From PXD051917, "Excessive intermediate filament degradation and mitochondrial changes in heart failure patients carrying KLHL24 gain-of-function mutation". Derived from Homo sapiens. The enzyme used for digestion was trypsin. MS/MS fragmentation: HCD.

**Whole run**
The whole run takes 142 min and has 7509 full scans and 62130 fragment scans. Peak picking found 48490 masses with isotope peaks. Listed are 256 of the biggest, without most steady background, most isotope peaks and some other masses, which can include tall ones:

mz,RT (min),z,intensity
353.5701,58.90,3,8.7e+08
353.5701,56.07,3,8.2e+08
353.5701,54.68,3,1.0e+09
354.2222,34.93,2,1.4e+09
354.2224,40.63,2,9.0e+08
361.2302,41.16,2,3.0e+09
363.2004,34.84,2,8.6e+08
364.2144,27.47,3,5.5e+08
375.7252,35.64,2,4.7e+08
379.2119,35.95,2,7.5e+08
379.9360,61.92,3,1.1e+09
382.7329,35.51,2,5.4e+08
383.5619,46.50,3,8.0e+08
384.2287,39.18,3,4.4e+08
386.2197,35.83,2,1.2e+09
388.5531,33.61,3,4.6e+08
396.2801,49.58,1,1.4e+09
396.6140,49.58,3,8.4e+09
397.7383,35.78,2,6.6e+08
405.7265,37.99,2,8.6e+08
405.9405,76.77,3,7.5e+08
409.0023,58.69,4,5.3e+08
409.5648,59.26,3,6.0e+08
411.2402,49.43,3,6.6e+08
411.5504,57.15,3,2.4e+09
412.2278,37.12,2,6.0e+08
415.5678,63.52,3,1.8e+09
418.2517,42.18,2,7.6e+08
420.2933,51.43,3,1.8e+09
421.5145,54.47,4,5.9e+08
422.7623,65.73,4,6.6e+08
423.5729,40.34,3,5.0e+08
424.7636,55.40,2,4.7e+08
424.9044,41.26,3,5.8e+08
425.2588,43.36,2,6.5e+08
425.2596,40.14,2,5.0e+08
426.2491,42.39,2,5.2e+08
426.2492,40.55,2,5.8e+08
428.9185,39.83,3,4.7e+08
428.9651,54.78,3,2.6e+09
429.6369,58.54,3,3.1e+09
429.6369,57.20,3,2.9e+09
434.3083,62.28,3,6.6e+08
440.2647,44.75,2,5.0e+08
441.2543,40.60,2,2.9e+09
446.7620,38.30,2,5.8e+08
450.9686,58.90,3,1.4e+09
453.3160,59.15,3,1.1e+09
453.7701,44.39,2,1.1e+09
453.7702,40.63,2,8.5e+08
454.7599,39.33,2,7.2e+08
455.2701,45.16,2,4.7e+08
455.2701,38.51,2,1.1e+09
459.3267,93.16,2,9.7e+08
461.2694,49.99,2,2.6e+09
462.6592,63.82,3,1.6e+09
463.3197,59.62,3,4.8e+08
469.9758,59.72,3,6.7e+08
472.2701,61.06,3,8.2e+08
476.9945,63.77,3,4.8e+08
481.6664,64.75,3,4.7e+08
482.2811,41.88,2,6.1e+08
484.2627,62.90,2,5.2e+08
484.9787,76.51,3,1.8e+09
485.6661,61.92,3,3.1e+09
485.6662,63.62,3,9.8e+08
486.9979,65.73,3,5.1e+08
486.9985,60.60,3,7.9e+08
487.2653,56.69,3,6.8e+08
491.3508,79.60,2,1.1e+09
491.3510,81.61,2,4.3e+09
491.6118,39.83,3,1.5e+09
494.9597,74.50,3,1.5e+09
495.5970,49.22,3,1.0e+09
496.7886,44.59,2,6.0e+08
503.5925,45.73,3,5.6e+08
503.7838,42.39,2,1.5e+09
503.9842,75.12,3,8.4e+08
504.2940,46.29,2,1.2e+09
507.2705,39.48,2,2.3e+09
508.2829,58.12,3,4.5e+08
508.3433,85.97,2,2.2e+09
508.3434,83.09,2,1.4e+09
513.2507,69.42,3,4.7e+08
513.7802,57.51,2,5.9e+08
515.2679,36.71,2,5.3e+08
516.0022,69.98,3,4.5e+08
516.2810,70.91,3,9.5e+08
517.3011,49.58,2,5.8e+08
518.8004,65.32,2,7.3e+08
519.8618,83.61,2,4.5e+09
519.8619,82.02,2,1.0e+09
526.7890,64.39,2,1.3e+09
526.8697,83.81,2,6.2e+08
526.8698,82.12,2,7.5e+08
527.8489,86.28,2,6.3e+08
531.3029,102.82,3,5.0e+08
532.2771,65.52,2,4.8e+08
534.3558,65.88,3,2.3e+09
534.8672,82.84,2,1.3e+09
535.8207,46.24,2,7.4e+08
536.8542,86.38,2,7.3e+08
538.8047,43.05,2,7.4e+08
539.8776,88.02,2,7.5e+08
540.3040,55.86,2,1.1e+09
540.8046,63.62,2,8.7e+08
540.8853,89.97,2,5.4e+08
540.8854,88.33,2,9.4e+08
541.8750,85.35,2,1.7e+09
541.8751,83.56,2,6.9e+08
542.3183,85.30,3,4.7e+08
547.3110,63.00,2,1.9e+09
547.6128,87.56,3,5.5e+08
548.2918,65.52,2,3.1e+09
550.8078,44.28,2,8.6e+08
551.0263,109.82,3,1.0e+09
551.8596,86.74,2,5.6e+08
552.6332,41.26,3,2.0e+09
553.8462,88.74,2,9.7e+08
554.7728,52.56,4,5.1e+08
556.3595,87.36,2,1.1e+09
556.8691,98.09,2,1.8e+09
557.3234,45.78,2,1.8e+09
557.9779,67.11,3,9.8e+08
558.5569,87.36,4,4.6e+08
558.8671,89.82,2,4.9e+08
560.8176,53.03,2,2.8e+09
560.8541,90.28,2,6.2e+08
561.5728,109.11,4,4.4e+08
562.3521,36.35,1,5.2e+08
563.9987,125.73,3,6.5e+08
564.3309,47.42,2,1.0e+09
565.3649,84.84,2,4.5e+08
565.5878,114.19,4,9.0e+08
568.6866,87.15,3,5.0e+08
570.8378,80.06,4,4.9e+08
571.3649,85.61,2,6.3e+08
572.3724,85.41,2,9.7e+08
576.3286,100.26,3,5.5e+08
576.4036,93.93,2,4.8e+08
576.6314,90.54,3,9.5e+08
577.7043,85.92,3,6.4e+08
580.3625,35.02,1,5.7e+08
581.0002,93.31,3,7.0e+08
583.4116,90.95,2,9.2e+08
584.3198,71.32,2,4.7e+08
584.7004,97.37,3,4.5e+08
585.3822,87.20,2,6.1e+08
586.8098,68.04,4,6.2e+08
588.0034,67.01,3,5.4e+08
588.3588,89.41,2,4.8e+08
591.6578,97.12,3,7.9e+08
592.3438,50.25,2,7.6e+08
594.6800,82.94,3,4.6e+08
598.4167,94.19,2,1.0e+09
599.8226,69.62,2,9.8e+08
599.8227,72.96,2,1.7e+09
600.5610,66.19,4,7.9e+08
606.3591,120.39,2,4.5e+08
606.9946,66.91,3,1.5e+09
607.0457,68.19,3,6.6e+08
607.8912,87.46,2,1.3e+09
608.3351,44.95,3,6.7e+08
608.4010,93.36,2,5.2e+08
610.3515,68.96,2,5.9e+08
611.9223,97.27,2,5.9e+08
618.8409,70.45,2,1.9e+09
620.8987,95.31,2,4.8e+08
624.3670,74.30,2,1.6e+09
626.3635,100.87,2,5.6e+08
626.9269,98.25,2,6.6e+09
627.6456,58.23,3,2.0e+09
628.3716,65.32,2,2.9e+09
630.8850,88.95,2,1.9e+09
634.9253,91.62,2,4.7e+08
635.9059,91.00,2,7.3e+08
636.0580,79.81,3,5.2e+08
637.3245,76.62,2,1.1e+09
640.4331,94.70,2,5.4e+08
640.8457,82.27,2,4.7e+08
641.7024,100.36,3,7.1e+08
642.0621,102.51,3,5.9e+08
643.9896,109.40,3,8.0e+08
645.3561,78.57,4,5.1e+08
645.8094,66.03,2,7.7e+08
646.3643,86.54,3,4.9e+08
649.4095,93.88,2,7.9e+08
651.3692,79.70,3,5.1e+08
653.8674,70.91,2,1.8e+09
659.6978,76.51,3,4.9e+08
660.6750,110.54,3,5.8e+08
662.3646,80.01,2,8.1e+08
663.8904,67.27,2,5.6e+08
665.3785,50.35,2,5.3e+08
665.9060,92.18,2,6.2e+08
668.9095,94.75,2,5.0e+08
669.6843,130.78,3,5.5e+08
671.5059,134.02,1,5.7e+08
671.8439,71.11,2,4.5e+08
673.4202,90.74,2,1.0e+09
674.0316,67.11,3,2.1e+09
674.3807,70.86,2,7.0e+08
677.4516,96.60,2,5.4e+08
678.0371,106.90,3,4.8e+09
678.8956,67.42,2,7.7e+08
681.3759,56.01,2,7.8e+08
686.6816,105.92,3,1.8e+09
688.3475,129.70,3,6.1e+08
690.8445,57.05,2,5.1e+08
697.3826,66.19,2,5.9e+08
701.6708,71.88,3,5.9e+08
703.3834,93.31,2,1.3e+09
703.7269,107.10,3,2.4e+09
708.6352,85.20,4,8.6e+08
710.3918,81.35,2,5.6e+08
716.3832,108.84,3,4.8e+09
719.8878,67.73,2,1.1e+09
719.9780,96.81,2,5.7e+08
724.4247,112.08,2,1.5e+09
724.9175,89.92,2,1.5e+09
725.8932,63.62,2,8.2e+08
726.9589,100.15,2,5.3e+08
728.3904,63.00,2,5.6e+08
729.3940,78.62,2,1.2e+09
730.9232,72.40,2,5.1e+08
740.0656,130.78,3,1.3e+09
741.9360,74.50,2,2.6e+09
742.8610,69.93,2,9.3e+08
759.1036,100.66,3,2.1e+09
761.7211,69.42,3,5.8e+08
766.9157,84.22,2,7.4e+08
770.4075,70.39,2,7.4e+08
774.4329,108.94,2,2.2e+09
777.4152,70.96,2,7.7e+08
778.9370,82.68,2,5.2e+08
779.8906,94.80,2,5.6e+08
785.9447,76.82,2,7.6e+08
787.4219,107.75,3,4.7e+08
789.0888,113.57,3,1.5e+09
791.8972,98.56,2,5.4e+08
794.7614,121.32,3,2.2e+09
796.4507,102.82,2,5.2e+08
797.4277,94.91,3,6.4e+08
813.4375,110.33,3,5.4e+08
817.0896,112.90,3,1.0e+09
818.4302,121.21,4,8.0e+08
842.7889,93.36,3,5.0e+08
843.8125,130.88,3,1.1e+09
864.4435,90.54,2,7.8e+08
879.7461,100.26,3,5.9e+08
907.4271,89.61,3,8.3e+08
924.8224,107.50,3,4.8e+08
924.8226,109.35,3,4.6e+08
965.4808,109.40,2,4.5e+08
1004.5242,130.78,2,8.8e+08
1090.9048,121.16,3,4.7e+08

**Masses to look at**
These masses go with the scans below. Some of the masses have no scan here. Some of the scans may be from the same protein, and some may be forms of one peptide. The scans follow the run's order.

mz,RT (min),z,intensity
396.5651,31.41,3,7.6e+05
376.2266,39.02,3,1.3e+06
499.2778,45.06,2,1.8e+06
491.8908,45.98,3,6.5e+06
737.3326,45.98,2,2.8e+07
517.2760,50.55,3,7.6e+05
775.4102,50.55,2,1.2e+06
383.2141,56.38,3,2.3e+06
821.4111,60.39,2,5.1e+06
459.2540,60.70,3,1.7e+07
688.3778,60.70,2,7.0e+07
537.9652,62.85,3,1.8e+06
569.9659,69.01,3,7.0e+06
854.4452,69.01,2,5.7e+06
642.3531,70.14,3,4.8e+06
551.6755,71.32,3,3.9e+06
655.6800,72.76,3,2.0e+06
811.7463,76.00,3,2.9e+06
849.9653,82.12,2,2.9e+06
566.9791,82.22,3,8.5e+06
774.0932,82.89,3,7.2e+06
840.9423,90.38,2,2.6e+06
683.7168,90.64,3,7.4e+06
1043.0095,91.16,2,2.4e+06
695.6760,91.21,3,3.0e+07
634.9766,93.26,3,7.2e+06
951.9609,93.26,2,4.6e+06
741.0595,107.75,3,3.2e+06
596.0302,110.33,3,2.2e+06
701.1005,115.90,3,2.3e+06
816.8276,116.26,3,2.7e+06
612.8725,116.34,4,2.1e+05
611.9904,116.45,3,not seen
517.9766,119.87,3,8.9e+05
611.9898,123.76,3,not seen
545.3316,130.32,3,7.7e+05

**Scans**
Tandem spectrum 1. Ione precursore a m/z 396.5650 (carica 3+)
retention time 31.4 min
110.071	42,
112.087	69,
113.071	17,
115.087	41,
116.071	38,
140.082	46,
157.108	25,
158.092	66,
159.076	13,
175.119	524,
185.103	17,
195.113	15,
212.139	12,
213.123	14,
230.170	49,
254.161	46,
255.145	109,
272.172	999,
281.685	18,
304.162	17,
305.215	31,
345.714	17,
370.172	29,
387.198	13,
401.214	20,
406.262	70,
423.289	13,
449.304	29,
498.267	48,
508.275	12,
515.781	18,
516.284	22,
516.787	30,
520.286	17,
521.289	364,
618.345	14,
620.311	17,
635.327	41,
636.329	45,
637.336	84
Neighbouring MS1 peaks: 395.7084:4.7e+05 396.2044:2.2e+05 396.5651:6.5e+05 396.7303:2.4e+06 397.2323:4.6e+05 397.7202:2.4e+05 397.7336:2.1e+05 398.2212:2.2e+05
Sequences that fit:
1. [TMTpro]-TRQPPER - confident, 99%
Protein: Tyrosine-protein kinase ABL1 (ABL1, P00519)
Matched peaks:
112.087	R-NH3 immonium
157.108	y1-H2O
158.092	y1-NH3
175.119	y1
281.685	b2++
304.162	y2
305.215	tag ion
345.714	b3++
401.214	y3
406.262	b1
498.267	y4

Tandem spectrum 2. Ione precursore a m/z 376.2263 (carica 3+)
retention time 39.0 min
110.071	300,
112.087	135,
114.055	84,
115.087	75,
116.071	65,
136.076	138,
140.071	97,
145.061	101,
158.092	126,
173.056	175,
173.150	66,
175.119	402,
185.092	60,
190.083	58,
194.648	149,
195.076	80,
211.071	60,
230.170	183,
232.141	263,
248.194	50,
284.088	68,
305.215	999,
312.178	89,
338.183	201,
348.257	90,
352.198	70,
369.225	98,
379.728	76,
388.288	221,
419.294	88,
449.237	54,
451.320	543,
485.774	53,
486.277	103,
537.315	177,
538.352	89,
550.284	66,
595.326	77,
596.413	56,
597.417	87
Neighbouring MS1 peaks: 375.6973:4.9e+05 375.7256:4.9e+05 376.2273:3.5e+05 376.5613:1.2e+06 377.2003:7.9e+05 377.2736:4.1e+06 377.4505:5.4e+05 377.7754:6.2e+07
Sequences that fit:
1. [TMTpro]-ERPAPPR - probable, 95%
Protein: Microtubule-associated protein 1A (MAP1A, P78559) (or a close relative)
Matched peaks:
112.087	R-NH3 immonium
158.092	y1-NH3
175.119	y1
305.215	tag ion
352.198	y3-NH3
369.225	y3
379.728	b4++
537.315	y5

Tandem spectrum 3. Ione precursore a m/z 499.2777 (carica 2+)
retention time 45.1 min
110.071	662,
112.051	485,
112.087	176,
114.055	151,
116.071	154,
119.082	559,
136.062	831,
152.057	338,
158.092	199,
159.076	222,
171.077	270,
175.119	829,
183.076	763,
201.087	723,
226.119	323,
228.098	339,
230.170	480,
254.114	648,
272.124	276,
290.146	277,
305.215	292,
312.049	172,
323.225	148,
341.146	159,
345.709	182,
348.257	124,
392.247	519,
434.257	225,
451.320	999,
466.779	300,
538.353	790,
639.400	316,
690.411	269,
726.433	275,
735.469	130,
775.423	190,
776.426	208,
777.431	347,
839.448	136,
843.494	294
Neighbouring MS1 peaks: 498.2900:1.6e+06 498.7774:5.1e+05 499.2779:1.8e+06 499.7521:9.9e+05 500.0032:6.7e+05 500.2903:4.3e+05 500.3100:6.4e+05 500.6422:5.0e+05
Sequences that fit:
1. [Acetyl]-ASASTSK[TMTpro] - confident, 99%
Protein: Myotubularin (MTM1, Q13496) (or a close relative)
Matched peaks:
114.055	b1
183.076	b2-H2O
201.087	b2
254.114	b3-H2O
272.124	b3
305.215	tag ion
341.146	b4-H2O
451.320	y1
538.353	y2
639.400	y3
726.433	y4

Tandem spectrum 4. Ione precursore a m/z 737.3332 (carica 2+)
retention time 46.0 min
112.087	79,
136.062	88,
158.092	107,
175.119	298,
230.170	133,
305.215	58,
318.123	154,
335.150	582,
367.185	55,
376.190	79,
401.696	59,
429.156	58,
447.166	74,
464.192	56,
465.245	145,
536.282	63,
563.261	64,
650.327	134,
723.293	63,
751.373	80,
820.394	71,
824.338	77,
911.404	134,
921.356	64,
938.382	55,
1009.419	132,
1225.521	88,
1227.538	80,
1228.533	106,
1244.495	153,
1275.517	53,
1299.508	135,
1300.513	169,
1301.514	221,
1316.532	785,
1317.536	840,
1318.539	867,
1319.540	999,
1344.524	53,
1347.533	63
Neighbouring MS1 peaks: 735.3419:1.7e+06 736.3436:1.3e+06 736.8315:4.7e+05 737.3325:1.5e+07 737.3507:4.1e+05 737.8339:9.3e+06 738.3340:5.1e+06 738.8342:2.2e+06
Sequences that fit:
1. [TMTpro]-C[Carbamidomethyl]ANTC[Carbamidomethyl]VEC[Carbamidomethyl]R - confident, 99%
Protein: Isoform 1 of Four and a half LIM domains protein 1 (FHL1, Q13642-1) (or a close relative)
Matched peaks:
112.087	R-NH3 immonium
158.092	y1-NH3
175.119	y1
305.215	tag ion
318.123	y2-NH3
335.150	y2
447.166	y3-NH3
464.192	y3
465.245	b1
536.282	b2
563.261	y4
650.327	b3
723.293	y5
751.373	b4
824.338	y6
911.404	b5
921.356	y7-NH3
938.382	y7
1009.419	y8

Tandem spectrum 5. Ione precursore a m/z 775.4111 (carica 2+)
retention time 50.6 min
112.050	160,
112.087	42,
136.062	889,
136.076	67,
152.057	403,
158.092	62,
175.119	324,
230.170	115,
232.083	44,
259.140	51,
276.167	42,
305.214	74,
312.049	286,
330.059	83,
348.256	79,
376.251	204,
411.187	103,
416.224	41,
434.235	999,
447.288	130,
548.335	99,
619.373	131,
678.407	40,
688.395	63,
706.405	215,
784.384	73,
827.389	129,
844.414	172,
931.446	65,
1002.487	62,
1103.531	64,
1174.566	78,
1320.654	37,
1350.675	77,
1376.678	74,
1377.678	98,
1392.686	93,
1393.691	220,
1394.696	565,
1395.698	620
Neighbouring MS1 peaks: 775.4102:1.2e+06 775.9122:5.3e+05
Sequences that fit:
1. [TMTpro]-AATASPPTDGTTR - confident, 99%
Protein: Microtubule-associated protein 1A (MAP1A, P78559)
Matched peaks:
112.087	R-NH3 immonium
158.092	y1-NH3
175.119	y1
259.140	y2-NH3
276.167	y2
305.214	tag ion
348.256	a1
376.251	b1
411.187	int(PPTD)
416.224	y4-H2O
434.235	y4
447.288	b2
548.335	b3
619.373	b4
678.407	a5
688.395	b5-H2O
706.405	b5
827.389	y8-NH3
844.414	y8
931.446	y9
1002.487	y10
1103.531	y11
1174.566	y12

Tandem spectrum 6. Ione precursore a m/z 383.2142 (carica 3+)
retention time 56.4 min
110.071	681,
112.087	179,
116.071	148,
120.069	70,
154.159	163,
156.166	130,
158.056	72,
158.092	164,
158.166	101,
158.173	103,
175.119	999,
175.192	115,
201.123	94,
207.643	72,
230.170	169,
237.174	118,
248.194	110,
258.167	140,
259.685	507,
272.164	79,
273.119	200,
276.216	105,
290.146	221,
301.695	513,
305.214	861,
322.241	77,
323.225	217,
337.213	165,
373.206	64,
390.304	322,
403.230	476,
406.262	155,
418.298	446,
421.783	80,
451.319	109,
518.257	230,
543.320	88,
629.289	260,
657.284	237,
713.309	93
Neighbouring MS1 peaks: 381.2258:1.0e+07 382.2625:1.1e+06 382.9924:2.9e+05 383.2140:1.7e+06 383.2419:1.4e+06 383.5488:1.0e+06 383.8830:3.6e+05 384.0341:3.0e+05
Sequences that fit:
1. [TMTpro]-DLPDEVR - probable, 85%
2. [TMTpro]-LDPDEVR - unlikely, 5%
Two adjacent residues could be the other way round.
Protein: Serine/threonine-protein phosphatase 6 regulatory subunit 3 (PPP6R3, Q5H9R7)
Matched peaks for the first candidate:
112.087	R-NH3 immonium
158.092	y1-NH3
175.119	y1
305.214	tag ion
403.230	y3
518.257	y4

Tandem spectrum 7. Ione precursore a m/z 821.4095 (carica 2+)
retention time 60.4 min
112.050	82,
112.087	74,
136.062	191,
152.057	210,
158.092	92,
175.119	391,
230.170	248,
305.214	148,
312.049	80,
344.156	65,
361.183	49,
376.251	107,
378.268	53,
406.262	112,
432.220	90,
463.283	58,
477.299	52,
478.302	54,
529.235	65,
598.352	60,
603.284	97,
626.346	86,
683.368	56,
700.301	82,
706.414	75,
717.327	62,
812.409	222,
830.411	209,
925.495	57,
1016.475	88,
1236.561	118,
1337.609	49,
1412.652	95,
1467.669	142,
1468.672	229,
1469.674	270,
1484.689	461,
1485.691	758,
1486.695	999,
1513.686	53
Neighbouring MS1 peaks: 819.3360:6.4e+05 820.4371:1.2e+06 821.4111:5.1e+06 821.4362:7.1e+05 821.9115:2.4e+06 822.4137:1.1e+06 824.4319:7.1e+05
Sequences that fit:
1. [TMTpro]-TGYGELNGNAGER - confident, 99%
Protein: FMR1-interacting protein NUFIP2 (NUFIP2, Q7Z417)
Matched peaks:
112.087	R-NH3 immonium
158.092	y1-NH3
175.119	y1
305.214	tag ion
344.156	y3-NH3
361.183	y3
378.268	a1
406.262	b1
432.220	y4
463.283	b2
529.235	y5-NH3
598.352	a3
603.284	y6
626.346	b3
683.368	b4
700.301	y7-NH3
717.327	y7
812.409	b5
830.411	y8
925.495	b6
1016.475	y10
1236.561	y12

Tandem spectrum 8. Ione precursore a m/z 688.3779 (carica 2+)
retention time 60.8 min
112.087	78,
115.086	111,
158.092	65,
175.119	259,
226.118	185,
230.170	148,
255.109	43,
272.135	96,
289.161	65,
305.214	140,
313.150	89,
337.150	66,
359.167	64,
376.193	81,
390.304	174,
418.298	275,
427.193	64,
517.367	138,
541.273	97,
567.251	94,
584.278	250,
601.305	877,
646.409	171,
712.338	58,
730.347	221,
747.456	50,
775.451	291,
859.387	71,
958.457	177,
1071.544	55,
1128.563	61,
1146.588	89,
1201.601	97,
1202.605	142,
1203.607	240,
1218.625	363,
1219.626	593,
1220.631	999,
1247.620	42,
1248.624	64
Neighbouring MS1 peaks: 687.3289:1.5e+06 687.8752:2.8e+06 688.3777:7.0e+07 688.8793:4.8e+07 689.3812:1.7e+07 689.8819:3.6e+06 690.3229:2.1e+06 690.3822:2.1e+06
Sequences that fit:
1. [TMTpro]-IVEEPQSNR - confident, 99%
Protein: Serine/threonine-protein kinase OSR1 (OXSR1, O95747)
Matched peaks:
112.087	R-NH3 immonium
158.092	y1-NH3
175.119	y1
226.118	int(PQ)
272.135	y2-NH3
289.161	y2
305.214	tag ion
313.150	int(PQS)
359.167	y3-NH3
376.193	y3
390.304	a1
418.298	b1
427.193	int(PQSN)
517.367	b2
584.278	y5-NH3
601.305	y5
646.409	b3
712.338	y6-H2O
730.347	y6
747.456	a4
775.451	b4
859.387	y7
958.457	y8

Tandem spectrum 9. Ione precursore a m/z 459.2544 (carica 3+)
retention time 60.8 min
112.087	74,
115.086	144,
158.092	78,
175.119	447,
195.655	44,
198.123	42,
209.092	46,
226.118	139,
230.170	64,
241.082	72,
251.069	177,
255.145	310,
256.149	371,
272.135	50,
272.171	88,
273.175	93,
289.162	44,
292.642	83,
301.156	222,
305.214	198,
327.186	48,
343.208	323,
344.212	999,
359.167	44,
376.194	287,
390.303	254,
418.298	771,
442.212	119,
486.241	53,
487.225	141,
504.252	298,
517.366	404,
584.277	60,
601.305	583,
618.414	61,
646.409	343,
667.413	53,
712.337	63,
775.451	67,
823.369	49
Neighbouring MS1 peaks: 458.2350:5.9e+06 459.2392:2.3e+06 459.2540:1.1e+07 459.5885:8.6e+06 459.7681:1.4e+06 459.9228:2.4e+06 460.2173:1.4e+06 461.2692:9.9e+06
The same neutral mass as scan 8, at another charge and at about the same time. The peaks in common include that scan's b1, b2, b3, b4, y1, y2, y3 and y5.
Sequences that fit:
1. [TMTpro]-IVEEPQSNR - confident, 99%
Protein: Serine/threonine-protein kinase OSR1 (OXSR1, O95747)
Matched peaks:
112.087	R-NH3 immonium
158.092	y1-NH3
175.119	y1
198.123	int(PQ-CO)
226.118	int(PQ)
272.135	y2-NH3
289.162	y2
292.642	y5-NH3++
301.156	y5++
305.214	tag ion
359.167	y3-NH3
376.194	y3
390.303	a1
418.298	b1
486.241	y4-H2O
487.225	y4-NH3
504.252	y4
517.366	b2
584.277	y5-NH3
601.305	y5
618.414	a3
646.409	b3
712.337	y6-H2O
775.451	b4

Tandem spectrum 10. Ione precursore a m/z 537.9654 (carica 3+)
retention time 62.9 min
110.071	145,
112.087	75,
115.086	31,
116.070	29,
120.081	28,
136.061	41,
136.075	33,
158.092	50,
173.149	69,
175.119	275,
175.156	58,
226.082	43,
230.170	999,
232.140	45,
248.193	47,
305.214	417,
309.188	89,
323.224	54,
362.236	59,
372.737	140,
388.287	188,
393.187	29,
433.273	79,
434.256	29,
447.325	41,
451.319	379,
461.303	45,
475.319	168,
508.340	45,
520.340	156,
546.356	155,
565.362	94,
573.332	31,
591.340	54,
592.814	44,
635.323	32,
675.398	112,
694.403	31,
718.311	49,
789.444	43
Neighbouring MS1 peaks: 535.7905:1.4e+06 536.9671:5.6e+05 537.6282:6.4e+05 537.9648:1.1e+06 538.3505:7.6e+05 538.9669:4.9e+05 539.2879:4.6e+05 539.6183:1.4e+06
Sequences that fit:
1. [TMTpro]-GLAENEENK[TMTpro] - confident, 99%
Protein: Membralin (TMEM259, Q4ZIN3)
Matched peaks:
305.214	tag ion
362.236	b1
447.325	a2
451.319	y1
475.319	b2
546.356	b3
565.362	y2
675.398	b4
694.403	y3
789.444	b5

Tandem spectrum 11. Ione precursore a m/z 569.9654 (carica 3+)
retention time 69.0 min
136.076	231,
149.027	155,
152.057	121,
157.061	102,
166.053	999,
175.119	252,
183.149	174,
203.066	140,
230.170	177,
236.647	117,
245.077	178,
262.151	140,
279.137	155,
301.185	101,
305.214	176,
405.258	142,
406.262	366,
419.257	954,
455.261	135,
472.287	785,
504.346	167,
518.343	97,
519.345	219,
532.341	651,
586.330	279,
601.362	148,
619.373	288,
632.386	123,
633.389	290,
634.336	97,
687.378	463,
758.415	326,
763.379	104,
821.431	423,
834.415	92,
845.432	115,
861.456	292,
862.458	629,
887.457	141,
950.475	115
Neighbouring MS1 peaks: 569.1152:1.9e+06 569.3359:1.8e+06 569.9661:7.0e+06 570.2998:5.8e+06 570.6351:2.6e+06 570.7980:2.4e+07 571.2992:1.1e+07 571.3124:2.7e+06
Sequences that fit:
1. [TMTpro]-NLSSDEATNPISR - confident, 99%
Protein: FMR1-interacting protein NUFIP2 (NUFIP2, Q7Z417)
Matched peaks:
175.119	y1
203.066	int(SD)
236.647	y4++
245.077	int(DE)
262.151	y2
305.214	tag ion
419.257	b1
455.261	y4-NH3
472.287	y4
504.346	a2
532.341	b2
586.330	y5
601.362	b3-H2O
619.373	b3
687.378	y6
758.415	y7
821.431	b5
887.457	y8
950.475	b6

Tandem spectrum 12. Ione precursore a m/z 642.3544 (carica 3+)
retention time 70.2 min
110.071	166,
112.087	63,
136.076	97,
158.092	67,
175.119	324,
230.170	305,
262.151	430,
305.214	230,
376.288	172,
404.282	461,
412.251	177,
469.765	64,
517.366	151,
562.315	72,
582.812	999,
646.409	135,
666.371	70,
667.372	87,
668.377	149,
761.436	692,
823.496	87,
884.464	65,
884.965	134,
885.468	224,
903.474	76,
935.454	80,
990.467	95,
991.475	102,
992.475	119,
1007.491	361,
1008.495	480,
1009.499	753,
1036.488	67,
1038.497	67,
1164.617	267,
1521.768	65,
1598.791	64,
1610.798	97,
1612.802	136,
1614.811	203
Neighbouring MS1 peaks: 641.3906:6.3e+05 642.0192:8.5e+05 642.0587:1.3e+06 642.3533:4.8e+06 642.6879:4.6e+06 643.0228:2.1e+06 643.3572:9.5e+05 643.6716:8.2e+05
Sequences that fit:
1. [TMTpro]-VIEDPEDK[TMTpro]ESR - confident, 99%
Protein: tRNA (guanine(37)-N(1))-methyltransferase (TRMT5, Q32P41)
Matched peaks:
112.087	R-NH3 immonium
158.092	y1-NH3
175.119	y1
262.151	y2
305.214	tag ion
376.288	a1
404.282	b1
412.251	y4++
469.765	y5++
517.366	b2
582.812	y7++
646.409	b3
761.436	b4
823.496	y4
903.474	int(PEDK[TMTpro]E)
1164.617	y7
1521.768	y10

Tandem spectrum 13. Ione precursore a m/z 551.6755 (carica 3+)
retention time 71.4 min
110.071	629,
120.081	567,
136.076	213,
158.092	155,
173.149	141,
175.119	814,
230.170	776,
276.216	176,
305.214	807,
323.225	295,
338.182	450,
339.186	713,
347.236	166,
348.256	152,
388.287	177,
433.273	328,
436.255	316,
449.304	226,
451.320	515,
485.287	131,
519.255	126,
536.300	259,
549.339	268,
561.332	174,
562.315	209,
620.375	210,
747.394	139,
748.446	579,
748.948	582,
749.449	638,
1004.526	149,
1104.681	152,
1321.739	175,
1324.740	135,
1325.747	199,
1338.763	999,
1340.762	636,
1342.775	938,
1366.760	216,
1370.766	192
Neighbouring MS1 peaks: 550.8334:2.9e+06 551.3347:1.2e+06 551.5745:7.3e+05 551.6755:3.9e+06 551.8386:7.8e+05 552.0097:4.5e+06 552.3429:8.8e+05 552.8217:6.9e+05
Sequences that fit:
1. [TMTpro]-MLAQQAVK[TMTpro]R - confident, 99%
Protein: Dolichyl-diphosphooligosaccharide--protein glycosyltransferase subunit 2 (RPN2, P04844)
Matched peaks:
158.092	y1-NH3
175.119	y1
305.214	tag ion
436.255	b1
549.339	b2
620.375	b3
1104.681	y7

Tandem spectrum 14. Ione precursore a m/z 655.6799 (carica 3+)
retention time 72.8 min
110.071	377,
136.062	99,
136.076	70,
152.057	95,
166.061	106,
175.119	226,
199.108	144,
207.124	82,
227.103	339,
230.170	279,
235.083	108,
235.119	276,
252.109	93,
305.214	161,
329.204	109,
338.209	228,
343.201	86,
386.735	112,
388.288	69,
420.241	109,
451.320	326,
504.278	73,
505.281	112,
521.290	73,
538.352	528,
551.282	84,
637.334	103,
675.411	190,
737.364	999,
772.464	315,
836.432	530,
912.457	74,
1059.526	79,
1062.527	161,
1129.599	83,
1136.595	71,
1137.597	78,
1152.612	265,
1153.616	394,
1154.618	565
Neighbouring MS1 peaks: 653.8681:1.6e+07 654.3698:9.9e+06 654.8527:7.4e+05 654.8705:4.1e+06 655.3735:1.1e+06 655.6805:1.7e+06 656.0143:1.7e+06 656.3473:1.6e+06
Sequences that fit:
1. [TMTpro]-DTTDVPEMPHSK[TMTpro] - confident, 99%
Protein: Tyrosine-protein kinase ABL1 (ABL1, P00519)
Matched peaks:
110.071	H immonium
199.108	int(PE-CO)
207.124	int(PH-CO)
227.103	int(PE)
235.119	int(PH)
305.214	tag ion
329.204	y3-H2O++
338.209	y3++
386.735	y4++
420.241	b1
451.320	y1
521.290	b2
538.352	y2
675.411	y3
737.364	b4
772.464	y4
836.432	b5
1062.527	b7
1129.599	y7

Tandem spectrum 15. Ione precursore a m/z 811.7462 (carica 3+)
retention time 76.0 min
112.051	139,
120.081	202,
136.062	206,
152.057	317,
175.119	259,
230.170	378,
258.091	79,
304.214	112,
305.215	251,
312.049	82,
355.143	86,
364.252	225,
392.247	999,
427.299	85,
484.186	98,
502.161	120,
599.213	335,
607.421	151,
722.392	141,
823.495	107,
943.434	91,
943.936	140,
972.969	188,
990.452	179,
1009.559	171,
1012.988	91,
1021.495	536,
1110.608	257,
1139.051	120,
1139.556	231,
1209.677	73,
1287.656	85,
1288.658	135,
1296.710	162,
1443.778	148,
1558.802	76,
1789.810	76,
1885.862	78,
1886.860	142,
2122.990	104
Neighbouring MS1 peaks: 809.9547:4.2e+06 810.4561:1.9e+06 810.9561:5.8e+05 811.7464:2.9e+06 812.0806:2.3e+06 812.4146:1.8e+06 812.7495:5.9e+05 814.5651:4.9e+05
Sequences that fit:
1. [TMTpro]-SPPC[Carbamidomethyl]EDFSVTGESEK[TMTpro]R - confident, 99%
Protein: Microtubule-associated protein 1A (MAP1A, P78559)
Matched peaks:
120.081	F immonium
175.119	y1
258.091	int(PC[Carbamidomethyl])
304.214	y2++
305.215	tag ion
355.143	int(PPC[Carbamidomethyl])
364.252	a1
392.247	b1
484.186	int(PPC[Carbamidomethyl]E)
502.161	int(PC[Carbamidomethyl]ED)
599.213	int(PPC[Carbamidomethyl]ED)
607.421	y2
722.392	y10++
823.495	y4
972.969	y14++
990.452	b6
1009.559	y6
1012.988	y15-NH3++
1021.495	y15++
1110.608	y7
1209.677	y8
1296.710	y9
1443.778	y10
1558.802	y11

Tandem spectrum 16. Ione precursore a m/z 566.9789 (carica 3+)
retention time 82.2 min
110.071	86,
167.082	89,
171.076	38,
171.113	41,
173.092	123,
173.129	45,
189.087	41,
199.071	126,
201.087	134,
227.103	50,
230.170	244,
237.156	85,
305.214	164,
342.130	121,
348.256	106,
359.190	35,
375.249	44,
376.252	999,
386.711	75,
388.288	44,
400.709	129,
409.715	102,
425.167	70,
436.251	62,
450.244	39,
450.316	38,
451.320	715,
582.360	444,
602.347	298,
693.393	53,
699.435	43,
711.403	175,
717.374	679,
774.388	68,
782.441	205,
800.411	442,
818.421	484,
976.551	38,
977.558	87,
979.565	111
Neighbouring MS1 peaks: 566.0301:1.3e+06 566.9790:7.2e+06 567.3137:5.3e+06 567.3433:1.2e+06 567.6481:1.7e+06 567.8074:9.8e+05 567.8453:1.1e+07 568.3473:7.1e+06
Sequences that fit:
1. [TMTpro]-APEDTVAEMK[TMTpro] - confident, 99%
Protein: Microtubule-associated protein 1A (MAP1A, P78559)
Matched peaks:
171.113	int(VA)
173.092	int(AE-CO)
201.087	int(AE)
227.103	int(PE)
305.214	tag ion
342.130	int(PED)
348.256	a1
376.252	b1
451.320	y1
582.360	y2
602.347	b3
693.393	y3-H2O
711.403	y3
717.374	b4
782.441	y4
800.411	b5-H2O
818.421	b5

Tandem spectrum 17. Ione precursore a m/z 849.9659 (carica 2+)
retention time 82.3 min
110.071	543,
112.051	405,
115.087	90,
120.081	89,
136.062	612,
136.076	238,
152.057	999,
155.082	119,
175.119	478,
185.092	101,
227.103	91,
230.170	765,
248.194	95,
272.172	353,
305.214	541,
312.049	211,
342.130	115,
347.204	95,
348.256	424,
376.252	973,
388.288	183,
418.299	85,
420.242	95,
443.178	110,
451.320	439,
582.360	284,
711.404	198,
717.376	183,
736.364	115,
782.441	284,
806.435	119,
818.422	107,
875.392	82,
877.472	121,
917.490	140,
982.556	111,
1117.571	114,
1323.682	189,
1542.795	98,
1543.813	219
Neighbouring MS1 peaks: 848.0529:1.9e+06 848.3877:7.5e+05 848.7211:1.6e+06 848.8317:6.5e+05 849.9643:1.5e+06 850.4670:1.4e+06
The same neutral mass as scan 16, in a different charge state and at about the same time. The peaks in common include scan 16's b1, b4, b5, y1, y2, y3 and y4.
Sequences that fit:
1. [TMTpro]-APEDTVAEMK[TMTpro] - confident, 99%
Protein: Microtubule-associated protein 1A (MAP1A, P78559)
Matched peaks:
305.214	tag ion
342.130	int(PED)
348.256	a1
376.252	b1
443.178	int(PEDT)
451.320	y1
582.360	y2
711.404	y3
717.376	b4
782.441	y4
818.422	b5
917.490	b6
982.556	y6
1117.571	b8
1323.682	y9

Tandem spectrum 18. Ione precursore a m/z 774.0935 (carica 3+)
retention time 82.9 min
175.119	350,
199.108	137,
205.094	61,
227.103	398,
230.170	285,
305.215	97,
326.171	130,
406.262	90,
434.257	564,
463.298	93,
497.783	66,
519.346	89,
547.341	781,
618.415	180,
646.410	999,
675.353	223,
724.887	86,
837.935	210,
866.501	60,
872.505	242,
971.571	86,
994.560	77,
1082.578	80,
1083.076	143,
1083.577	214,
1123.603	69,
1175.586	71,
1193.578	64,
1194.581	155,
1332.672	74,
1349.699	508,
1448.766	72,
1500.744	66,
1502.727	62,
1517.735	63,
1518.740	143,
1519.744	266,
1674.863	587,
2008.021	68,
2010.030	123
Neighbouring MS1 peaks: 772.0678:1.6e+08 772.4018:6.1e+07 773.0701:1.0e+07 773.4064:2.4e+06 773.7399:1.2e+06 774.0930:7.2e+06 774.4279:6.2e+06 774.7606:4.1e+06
Sequences that fit:
1. [TMTpro]-ELVPEVPEEQGSK[TMTpro]DR - confident, 99%
Protein: Microtubule-associated protein 1A (MAP1A, P78559)
Matched peaks:
175.119	y1
199.108	int(PE-CO)
227.103	int(PE)
305.215	tag ion
326.171	int(VPE)
406.262	a1
434.257	b1
497.783	y6++
519.346	a2
547.341	b2
618.415	a3
646.410	b3
675.353	y9++
724.887	y10++
837.935	y12++
866.501	y5
872.505	b5
971.571	b6
994.560	y6
1123.603	y7
1332.672	y9-NH3
1349.699	y9
1448.766	y10
1674.863	y12

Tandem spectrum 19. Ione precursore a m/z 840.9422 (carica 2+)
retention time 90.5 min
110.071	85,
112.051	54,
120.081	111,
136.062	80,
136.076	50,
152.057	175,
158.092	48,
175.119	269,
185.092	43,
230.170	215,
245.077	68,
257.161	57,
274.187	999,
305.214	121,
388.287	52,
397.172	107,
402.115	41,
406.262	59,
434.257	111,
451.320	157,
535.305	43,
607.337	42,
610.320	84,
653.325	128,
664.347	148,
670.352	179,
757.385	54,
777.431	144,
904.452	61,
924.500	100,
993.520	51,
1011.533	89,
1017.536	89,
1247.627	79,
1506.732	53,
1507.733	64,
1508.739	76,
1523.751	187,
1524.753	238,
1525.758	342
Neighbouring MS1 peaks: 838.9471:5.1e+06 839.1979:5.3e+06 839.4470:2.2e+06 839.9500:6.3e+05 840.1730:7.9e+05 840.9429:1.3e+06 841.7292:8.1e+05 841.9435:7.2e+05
Sequences that fit:
1. [TMTpro]-ETELFSPPSDVR - confident, 99%
Protein: tRNA (guanine(37)-N(1))-methyltransferase (TRMT5, Q32P41)
Matched peaks:
120.081	F immonium
158.092	y1-NH3
175.119	y1
185.092	int(SP)
257.161	y2-NH3
274.187	y2
305.214	tag ion
397.172	int(PPSD)
406.262	a1
434.257	b1
535.305	b2
653.325	y6-NH3
664.347	b3
670.352	y6
757.385	y7
777.431	b4
904.452	y8
924.500	b5
993.520	b6-H2O
1011.533	b6
1017.536	y9
1247.627	y11

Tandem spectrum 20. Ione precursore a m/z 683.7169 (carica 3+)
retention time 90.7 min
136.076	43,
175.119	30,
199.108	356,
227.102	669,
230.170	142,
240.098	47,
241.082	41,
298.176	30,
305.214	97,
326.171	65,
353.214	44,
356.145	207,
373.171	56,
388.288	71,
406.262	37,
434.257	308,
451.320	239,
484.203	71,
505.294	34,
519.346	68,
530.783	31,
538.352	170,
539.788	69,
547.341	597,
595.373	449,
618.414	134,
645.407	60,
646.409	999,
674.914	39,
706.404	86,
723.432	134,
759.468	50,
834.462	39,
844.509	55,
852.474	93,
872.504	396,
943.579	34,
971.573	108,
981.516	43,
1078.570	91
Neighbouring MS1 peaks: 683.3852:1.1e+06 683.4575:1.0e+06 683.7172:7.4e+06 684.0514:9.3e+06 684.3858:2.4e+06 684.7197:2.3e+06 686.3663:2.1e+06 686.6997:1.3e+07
Compared with scan 18, this peptide measures about 271.13 Da lighter. Recurring here: that scan's b1, b2, b3, b5 and b6. Moved by the same mass, divided by the ion's charge: scan 18's y5 to 595.373 (y3 here), y6 to 723.432 (y4 here), y7 to 852.474 (y5 here), y9 to 1078.570 (y7 here), y9++ to 539.788 (y7++ here).
Sequences that fit:
1. [TMTpro]-ELVPEVPEEQGSK[TMTpro] - confident, 99%
Protein: Microtubule-associated protein 1A (MAP1A, P78559)
Matched peaks:
199.108	int(PE-CO)
227.102	int(PE)
305.214	tag ion
326.171	int(VPE)
353.214	y4-H2O++
356.145	int(PEE)
406.262	a1
434.257	b1
451.320	y1
484.203	int(PEEQ)
519.346	a2
530.783	y7-H2O++
538.352	y2
539.788	y7++
547.341	b2
595.373	y3
618.414	a3
646.409	b3
706.404	y4-NH3
723.432	y4
834.462	y5-H2O
844.509	a5
852.474	y5
872.504	b5
943.579	a6
971.573	b6
981.516	y6
1078.570	y7

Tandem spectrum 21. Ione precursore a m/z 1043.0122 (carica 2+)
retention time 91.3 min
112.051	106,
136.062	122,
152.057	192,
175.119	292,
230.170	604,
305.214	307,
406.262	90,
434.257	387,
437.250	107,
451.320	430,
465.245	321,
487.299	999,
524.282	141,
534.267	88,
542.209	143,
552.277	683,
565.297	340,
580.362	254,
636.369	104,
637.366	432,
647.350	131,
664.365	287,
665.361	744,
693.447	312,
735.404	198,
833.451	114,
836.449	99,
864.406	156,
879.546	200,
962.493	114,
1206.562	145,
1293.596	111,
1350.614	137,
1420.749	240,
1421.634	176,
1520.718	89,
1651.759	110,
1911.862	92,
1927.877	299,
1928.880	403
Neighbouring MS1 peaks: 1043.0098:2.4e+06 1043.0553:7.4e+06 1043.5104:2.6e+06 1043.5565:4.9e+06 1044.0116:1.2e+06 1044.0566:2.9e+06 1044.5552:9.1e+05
Sequences that fit:
1. [TMTpro]-EMVATQQEMMDAQLR - confident, 99%
Protein: NADH dehydrogenase [ubiquinone] 1 beta subcomplex subunit 7 (NDUFB7, P17568)
Matched peaks:
175.119	y1
305.214	tag ion
406.262	a1
434.257	b1
487.299	y4
565.297	b2
636.369	a3
664.365	b3
735.404	b4
836.449	b5
864.406	y7
1350.614	y11
1520.718	y13
1651.759	y14
Likely interfering peptide: [TMTpro]-C[Carbamidomethyl]SLPAEEDSVLEK[TMTpro]/2 at m/z 1043.06, with y1 451.320, b2 552.277, y2 580.362, b3 665.361, y3 693.447, b5 833.451, y5 879.546, b6 962.493, b8 1206.562, b9 1293.596, y10 1420.749

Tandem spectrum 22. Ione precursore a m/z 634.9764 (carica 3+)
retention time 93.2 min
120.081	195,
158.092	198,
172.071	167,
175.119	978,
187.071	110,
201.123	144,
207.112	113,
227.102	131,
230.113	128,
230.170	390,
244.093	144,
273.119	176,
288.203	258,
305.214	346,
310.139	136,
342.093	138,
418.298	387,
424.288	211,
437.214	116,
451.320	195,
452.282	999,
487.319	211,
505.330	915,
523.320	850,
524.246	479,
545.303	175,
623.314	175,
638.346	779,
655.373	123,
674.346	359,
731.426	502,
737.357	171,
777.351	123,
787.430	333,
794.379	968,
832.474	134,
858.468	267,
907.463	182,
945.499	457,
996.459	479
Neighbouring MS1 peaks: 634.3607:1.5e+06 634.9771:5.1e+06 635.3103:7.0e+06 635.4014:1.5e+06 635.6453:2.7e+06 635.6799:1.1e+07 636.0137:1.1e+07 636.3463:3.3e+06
Sequences that fit:
1. [TMTpro]-FADQDDIGNVSFDR - confident, 99%
Protein: Serine/threonine-protein phosphatase 6 regulatory subunit 3 (PPP6R3, Q5H9R7)
Matched peaks:
120.081	F immonium
158.092	y1-NH3
172.071	int(GN)
175.119	y1
187.071	int(AD)
244.093	int(DQ)
273.119	y2-NH3
305.214	tag ion
424.288	a1
437.214	y3
452.282	b1
523.320	b2
524.246	y4
623.314	y5
638.346	b3
737.357	y6
777.351	y7-NH3
794.379	y7
907.463	y8
996.459	b6
Likely interfering peptide: [TMTpro]-LSPETQSAIEQEIR/3 at m/z 635.68, with y2 288.203, b2 505.330, y4 545.303, y5 674.346, b4 731.426, y6 787.430, b5 832.474, y7 858.468, y8 945.499

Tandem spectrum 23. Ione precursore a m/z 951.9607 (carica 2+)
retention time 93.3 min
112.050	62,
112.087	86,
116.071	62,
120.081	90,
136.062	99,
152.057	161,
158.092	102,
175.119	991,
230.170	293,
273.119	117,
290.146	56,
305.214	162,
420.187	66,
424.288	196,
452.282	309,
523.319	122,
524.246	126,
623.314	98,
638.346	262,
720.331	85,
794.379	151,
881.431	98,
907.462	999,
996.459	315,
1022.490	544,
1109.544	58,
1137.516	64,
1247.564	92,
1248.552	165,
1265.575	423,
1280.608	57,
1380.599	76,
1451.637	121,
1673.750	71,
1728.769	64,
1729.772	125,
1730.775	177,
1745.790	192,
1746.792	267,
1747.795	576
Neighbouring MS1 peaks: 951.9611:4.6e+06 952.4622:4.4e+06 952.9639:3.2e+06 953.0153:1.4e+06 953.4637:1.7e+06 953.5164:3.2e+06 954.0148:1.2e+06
The same neutral mass as scan 22, in a different charge state and at about the same time. The peaks in common include scan 22's b2, b3, b6, y1, y4, y5, y7 and y8.
Sequences that fit:
1. [TMTpro]-FADQDDIGNVSFDR - confident, 99%
Protein: Serine/threonine-protein phosphatase 6 regulatory subunit 3 (PPP6R3, Q5H9R7)
Matched peaks:
112.087	R-NH3 immonium
120.081	F immonium
158.092	y1-NH3
175.119	y1
273.119	y2-NH3
290.146	y2
305.214	tag ion
420.187	y3-NH3
424.288	a1
452.282	b1
523.319	b2
524.246	y4
623.314	y5
638.346	b3
720.331	y6-NH3
794.379	y7
881.431	b5
907.462	y8
996.459	b6
1022.490	y9
1109.544	b7
1137.516	y10
1247.564	y11-H2O
1248.552	y11-NH3
1265.575	y11
1280.608	b9
1380.599	y12
1451.637	y13

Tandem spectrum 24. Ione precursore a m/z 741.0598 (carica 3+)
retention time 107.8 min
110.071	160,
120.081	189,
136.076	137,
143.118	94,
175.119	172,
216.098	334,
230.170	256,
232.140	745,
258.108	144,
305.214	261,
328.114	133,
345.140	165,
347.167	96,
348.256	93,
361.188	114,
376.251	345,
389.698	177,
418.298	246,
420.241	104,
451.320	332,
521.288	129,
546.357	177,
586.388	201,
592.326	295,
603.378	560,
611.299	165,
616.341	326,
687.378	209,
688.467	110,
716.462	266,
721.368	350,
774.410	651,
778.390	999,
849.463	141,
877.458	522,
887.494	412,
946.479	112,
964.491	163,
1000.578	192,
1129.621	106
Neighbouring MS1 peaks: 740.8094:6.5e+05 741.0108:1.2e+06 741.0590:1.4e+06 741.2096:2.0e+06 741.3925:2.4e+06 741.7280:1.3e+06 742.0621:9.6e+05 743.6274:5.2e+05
Sequences that fit:
1. [TMTpro]-DTAEGVSQELISAGLVDGR - confident, 99%
Protein: Serine/threonine-protein kinase OSR1 (OXSR1, O95747)
Matched peaks:
175.119	y1
216.098	int(SQ)
232.140	y2
258.108	int(QE)
305.214	tag ion
345.140	int(SQE)
347.167	y3
420.241	b1
521.288	b2
592.326	b3
616.341	y6
687.378	y7
721.368	b4
774.410	y8
778.390	b5
849.463	a6
877.458	b6
887.494	y9
946.479	b7-H2O
964.491	b7
1000.578	y10
1129.621	y11

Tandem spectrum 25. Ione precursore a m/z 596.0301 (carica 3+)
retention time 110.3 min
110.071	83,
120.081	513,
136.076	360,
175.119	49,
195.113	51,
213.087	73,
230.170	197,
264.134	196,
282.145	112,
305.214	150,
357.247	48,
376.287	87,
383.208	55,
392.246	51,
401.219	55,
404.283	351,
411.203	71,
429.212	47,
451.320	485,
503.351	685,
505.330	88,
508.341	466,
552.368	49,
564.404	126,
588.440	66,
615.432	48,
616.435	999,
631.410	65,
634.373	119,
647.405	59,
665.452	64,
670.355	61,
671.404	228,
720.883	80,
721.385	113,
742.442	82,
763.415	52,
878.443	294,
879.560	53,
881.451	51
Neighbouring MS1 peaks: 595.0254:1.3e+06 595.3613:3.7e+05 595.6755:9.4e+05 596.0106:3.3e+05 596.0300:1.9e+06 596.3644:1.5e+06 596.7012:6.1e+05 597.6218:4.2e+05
Sequences that fit:
1. [TMTpro]-VVIPPSFAYGK[TMTpro] - confident, 99%
Protein: Peptidyl-prolyl cis-trans isomerase FKBP7 (FKBP7, Q9Y680)
Matched peaks:
120.081	F immonium
136.076	Y immonium
195.113	int(PP)
264.134	int(PPS-H2O)
282.145	int(PPS)
305.214	tag ion
376.287	a1
404.283	b1
429.212	int(PPSF)
451.320	y1
503.351	b2
508.341	y2
588.440	a3
616.435	b3
671.404	y3
742.442	y4
879.560	b6-H2O
Likely interfering peptide: [TMTpro]-SLEEDLETLK[TMTpro]/3 at m/z 595.68, with b2 505.330, y2 564.404, b3 634.373, y3 665.452, b4 763.415, b5 878.443

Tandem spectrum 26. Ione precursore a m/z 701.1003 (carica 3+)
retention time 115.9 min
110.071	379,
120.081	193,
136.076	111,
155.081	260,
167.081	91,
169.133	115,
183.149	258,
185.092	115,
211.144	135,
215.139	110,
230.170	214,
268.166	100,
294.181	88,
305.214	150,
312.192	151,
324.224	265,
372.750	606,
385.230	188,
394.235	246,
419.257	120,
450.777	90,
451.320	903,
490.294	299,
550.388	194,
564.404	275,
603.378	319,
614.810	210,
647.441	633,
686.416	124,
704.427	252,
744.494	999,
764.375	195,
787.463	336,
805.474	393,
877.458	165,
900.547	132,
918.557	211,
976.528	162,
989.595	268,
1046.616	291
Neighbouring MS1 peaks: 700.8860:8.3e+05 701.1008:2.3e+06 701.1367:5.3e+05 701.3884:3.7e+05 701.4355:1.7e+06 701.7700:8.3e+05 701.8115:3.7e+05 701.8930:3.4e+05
Sequences that fit:
1. [TMTpro]-NALTTLAGPLTPPVK[TMTpro] - confident, 99%
Protein: Negative elongation factor A (NELFA, Q9H3P2)
Matched peaks:
155.081	int(GP)
183.149	int(PL-CO)
211.144	int(PL)
215.139	int(LT)
268.166	int(GPL)
294.181	int(PPV)
305.214	tag ion
312.192	int(PLT)
324.224	y3++
372.750	y4++
419.257	b1
451.320	y1
490.294	b2
550.388	y2
603.378	b3
647.441	y3
686.416	b4-H2O
704.427	b4
744.494	y4
787.463	b5-H2O
805.474	b5
900.547	b6-H2O
918.557	b6
989.595	b7
1046.616	b8

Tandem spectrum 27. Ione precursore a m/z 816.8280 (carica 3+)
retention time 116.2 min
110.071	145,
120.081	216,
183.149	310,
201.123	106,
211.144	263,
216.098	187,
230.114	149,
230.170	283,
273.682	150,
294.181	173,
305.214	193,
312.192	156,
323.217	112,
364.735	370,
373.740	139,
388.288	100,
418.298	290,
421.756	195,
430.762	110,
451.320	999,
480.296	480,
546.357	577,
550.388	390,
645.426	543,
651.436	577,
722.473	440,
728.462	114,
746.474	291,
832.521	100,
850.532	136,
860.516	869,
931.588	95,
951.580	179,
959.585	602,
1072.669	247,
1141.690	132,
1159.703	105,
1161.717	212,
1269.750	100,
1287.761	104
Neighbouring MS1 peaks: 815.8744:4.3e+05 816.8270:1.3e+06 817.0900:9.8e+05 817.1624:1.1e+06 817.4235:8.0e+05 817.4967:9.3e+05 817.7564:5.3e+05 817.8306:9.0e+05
Sequences that fit:
1. [TMTpro]-LQVTNVLSQPLTQATVK[TMTpro] - confident, 99%
Protein: Dolichyl-diphosphooligosaccharide--protein glycosyltransferase subunit 2 (RPN2, P04844)
Matched peaks:
183.149	int(PL-CO)
201.123	int(VT)
211.144	int(PL)
216.098	int(TN)
230.114	int(TQ)
294.181	int(PLT-H2O)
305.214	tag ion
312.192	int(PLT)
418.298	b1
451.320	y1
546.357	b2
550.388	y2
645.426	b3
651.436	y3
722.473	y4
728.462	b4-H2O
746.474	b4
832.521	y5-H2O
850.532	y5
860.516	b5
931.588	a6
951.580	y6
959.585	b6
1072.669	b7
1141.690	b8-H2O
1159.703	b8
1161.717	y8
1269.750	b9-H2O
1287.761	b9

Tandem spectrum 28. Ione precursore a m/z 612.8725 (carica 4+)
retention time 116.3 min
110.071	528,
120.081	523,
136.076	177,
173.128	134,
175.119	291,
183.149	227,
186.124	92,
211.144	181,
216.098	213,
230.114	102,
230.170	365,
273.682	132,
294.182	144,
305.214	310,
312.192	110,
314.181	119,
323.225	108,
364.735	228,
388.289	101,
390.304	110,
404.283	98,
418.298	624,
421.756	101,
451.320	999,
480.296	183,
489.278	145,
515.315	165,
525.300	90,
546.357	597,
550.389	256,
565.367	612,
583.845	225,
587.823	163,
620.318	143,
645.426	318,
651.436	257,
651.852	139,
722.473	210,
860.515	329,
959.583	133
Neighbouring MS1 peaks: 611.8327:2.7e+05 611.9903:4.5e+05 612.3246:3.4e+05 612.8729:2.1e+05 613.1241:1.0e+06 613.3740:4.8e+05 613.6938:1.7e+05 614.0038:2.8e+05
Same neutral mass as scan 27, at another charge and at about the same time. Recurring here: scan 27's b2, b3, b5, b6, y1, y2, y3 and y4.
Sequences that fit:
1. [TMTpro]-LQVTNVLSQPLTQATVK[TMTpro] - confident, 99%
Protein: Dolichyl-diphosphooligosaccharide--protein glycosyltransferase subunit 2 (RPN2, P04844)
Matched peaks:
294.182	int(PLT-H2O)
305.214	tag ion
312.192	int(PLT)
390.304	a1
418.298	b1
451.320	y1
546.357	b2
550.389	y2
645.426	b3
651.436	y3
722.473	y4
860.515	b5
959.583	b6

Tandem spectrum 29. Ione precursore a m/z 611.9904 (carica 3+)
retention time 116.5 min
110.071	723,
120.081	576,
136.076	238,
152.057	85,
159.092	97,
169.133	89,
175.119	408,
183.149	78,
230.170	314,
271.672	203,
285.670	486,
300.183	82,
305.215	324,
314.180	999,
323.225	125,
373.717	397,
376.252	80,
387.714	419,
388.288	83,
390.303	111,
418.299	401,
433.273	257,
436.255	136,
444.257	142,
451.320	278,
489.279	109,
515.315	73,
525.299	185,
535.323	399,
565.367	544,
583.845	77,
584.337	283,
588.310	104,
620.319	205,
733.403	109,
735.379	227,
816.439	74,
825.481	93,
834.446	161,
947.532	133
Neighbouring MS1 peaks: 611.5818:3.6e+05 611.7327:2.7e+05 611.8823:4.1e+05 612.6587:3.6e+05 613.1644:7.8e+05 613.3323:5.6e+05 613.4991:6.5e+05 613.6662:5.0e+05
Sequences that fit:
1. [TMTpro]-IFPYEM[Oxidation]LMVTNR - confident, 99%
Protein: Actin-binding LIM protein 1 (ABLIM1, O14639)
Matched peaks:
120.081	F immonium
136.076	Y immonium
175.119	y1
305.215	tag ion
390.303	a1
418.299	b1
489.279	y4
565.367	b2
620.319	y5
733.403	y6
816.439	y7-CH4SO
825.481	b4

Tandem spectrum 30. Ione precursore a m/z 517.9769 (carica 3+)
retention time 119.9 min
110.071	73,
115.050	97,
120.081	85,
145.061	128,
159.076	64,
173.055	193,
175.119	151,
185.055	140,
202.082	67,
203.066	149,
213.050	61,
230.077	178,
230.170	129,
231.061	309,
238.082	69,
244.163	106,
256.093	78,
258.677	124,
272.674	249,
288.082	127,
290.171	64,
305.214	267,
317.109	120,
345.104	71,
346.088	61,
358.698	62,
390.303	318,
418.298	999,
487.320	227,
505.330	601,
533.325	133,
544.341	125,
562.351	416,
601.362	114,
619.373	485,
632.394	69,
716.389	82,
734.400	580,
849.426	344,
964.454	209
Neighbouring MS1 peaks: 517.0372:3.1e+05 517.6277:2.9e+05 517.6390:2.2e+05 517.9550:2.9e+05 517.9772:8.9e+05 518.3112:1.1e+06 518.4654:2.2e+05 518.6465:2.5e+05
Sequences that fit:
1. [TMTpro]-IDVLLDTFRR - confident, 98%
Protein: Activating signal cointegrator 1 complex subunit 1 (ASCC1, Q8N9N2)
Matched peaks:
120.081	F immonium
175.119	y1
290.171	y4++
305.214	tag ion
390.303	a1
418.298	b1
505.330	a2
533.325	b2
632.394	b3

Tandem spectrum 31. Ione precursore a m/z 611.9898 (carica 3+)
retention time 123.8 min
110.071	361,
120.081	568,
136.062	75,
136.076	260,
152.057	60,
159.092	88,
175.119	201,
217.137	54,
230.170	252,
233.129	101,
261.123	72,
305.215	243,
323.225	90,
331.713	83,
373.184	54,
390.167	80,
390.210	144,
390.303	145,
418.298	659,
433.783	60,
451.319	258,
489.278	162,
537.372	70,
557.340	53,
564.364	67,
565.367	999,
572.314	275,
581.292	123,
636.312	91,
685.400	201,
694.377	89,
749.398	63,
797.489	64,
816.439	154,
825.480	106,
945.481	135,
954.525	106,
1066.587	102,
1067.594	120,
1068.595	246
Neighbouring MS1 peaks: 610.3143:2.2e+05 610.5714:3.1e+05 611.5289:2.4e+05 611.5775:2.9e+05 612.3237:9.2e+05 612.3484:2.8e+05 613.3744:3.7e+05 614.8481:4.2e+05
The same precursor as scan 29, but 7 min later. A modification may sit on another residue here, which would move the fragments between the two sites. Recurring here: scan 29's b1, b2, b4, y1 and y4.
Sequences that fit:
1. [TMTpro]-IFPYEMLM[Oxidation]VTNR - confident, 98%
Protein: Actin-binding LIM protein 1 (ABLIM1, O14639)
Matched peaks:
120.081	F immonium
136.076	Y immonium
175.119	y1
233.129	int(PY-CO)
261.123	int(PY)
305.215	tag ion
373.184	y3-NH3
390.167	int(PYE)
390.210	y3
390.303	a1
418.298	b1
489.278	y4
537.372	a2
565.367	b2
572.314	y5-CH4SO
636.312	y5
685.400	y6-CH4SO
749.398	y6
797.489	a4
816.439	y7-CH4SO
825.480	b4
945.481	y8-CH4SO
954.525	b5

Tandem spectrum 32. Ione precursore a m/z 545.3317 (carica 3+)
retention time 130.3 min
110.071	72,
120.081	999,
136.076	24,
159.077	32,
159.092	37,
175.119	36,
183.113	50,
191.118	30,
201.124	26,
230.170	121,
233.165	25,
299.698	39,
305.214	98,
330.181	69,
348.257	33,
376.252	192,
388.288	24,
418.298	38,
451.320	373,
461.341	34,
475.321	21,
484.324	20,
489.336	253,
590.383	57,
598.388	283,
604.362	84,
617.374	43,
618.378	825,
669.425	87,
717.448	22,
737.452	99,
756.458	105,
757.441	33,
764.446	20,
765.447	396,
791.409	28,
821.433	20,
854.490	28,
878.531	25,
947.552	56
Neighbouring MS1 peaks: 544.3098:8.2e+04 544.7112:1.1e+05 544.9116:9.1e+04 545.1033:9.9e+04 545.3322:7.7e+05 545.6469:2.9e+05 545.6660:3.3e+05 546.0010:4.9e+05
Sequences that fit:
1. [TMTpro]-AIEFLSAFK[TMTpro] - confident, 99%
Protein: tRNA (guanine(37)-N(1))-methyltransferase (TRMT5, Q32P41)
Matched peaks:
120.081	F immonium
159.077	int(SA)
183.113	int(LS-H2O)
201.124	int(LS)
299.698	y2++
305.214	tag ion
348.257	a1
376.252	b1
451.320	y1
461.341	a2
489.336	b2
590.383	a3
598.388	y2
618.378	b3
669.425	y3
737.452	a4
756.458	y4
765.447	b4
878.531	b5
947.552	b6-H2O

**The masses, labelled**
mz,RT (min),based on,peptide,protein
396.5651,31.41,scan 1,[TMTpro]-TRQPPER,ABL1
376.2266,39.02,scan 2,[TMTpro]-ERPAPPR,MAP1A (or a close relative)
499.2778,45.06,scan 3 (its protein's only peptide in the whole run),[Acetyl]-ASASTSK[TMTpro],MTM1 (or a close relative) (rests on one peptide)
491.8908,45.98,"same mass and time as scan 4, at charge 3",[TMTpro]-C[Carbamidomethyl]ANTC[Carbamidomethyl]VEC[Carbamidomethyl]R,FHL1 (or a close relative)
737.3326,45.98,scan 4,[TMTpro]-C[Carbamidomethyl]ANTC[Carbamidomethyl]VEC[Carbamidomethyl]R,FHL1 (or a close relative)
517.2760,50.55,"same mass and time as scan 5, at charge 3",[TMTpro]-AATASPPTDGTTR,MAP1A
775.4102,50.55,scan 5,[TMTpro]-AATASPPTDGTTR,MAP1A
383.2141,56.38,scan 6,[TMTpro]-DLPDEVR,PPP6R3
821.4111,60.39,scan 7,[TMTpro]-TGYGELNGNAGER,NUFIP2
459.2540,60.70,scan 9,[TMTpro]-IVEEPQSNR,OXSR1
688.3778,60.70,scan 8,[TMTpro]-IVEEPQSNR,OXSR1
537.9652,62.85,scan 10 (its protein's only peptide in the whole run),[TMTpro]-GLAENEENK[TMTpro],TMEM259 (rests on one peptide)
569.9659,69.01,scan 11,[TMTpro]-NLSSDEATNPISR,NUFIP2
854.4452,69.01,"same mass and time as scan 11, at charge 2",[TMTpro]-NLSSDEATNPISR,NUFIP2
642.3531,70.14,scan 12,[TMTpro]-VIEDPEDK[TMTpro]ESR,TRMT5
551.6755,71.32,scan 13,[TMTpro]-MLAQQAVK[TMTpro]R,RPN2
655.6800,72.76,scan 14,[TMTpro]-DTTDVPEMPHSK[TMTpro],ABL1
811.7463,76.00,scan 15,[TMTpro]-SPPC[Carbamidomethyl]EDFSVTGESEK[TMTpro]R,MAP1A
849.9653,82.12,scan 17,[TMTpro]-APEDTVAEMK[TMTpro],MAP1A
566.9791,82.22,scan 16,[TMTpro]-APEDTVAEMK[TMTpro],MAP1A
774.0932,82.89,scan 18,[TMTpro]-ELVPEVPEEQGSK[TMTpro]DR,MAP1A
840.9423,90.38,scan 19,[TMTpro]-ETELFSPPSDVR,TRMT5
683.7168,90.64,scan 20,[TMTpro]-ELVPEVPEEQGSK[TMTpro],MAP1A
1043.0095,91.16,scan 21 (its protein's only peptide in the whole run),[TMTpro]-EMVATQQEMMDAQLR,NDUFB7 (rests on one peptide)
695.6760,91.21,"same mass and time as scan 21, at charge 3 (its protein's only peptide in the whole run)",[TMTpro]-EMVATQQEMMDAQLR,NDUFB7 (rests on one peptide)
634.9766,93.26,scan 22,[TMTpro]-FADQDDIGNVSFDR,PPP6R3
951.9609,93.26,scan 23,[TMTpro]-FADQDDIGNVSFDR,PPP6R3
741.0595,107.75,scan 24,[TMTpro]-DTAEGVSQELISAGLVDGR,OXSR1
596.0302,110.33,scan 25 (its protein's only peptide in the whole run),[TMTpro]-VVIPPSFAYGK[TMTpro],FKBP7 (rests on one peptide)
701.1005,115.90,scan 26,[TMTpro]-NALTTLAGPLTPPVK[TMTpro],NELFA
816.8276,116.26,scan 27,[TMTpro]-LQVTNVLSQPLTQATVK[TMTpro],RPN2
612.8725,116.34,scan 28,[TMTpro]-LQVTNVLSQPLTQATVK[TMTpro],RPN2
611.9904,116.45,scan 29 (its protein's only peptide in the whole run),[TMTpro]-IFPYEM[Oxidation]LMVTNR,ABLIM1 (rests on one peptide)
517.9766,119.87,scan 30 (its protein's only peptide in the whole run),[TMTpro]-IDVLLDTFRR,ASCC1 (rests on one peptide)
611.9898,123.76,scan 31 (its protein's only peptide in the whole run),[TMTpro]-IFPYEMLM[Oxidation]VTNR,ABLIM1 (rests on one peptide)
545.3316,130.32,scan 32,[TMTpro]-AIEFLSAFK[TMTpro],TRMT5

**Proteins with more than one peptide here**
- Scans 1 and 14: 2 peptides of Tyrosine-protein kinase ABL1 (ABL1, P00519). These scans cover residues 543-554 and 1015-1021 of its 1130 residues.
- Scans 2, 5, 15, 16, 17, 18 and 20: 6 peptides of Microtubule-associated protein 1A (MAP1A, P78559). These scans cover residues 594-608, 761-767, 909-924, 1260-1272 and 1510-1519 of its 2803 residues. 1 of the peptides could also come from a close relative.
- Scans 6, 22 and 23: 2 peptides of Serine/threonine-protein phosphatase 6 regulatory subunit 3 (PPP6R3, Q5H9R7). These scans cover residues 487-493 and 569-582 of its 873 residues.
- Scans 7 and 11: 2 peptides of FMR1-interacting protein NUFIP2 (NUFIP2, Q7Z417). These scans cover residues 92-104 and 110-122 of its 695 residues.
- Scans 8, 9 and 24: 2 peptides of Serine/threonine-protein kinase OSR1 (OXSR1, O95747). These scans cover residues 459-477 and 489-497 of its 527 residues.
- Scans 12, 19 and 32: 3 peptides of tRNA (guanine(37)-N(1))-methyltransferase (TRMT5, Q32P41). These scans cover residues 69-80, 126-136 and 392-400 of its 509 residues.
- Scans 13, 27 and 28: 2 peptides of Dolichyl-diphosphooligosaccharide--protein glycosyltransferase subunit 2 (RPN2, P04844). These scans cover residues 290-306 and 620-628 of its 631 residues.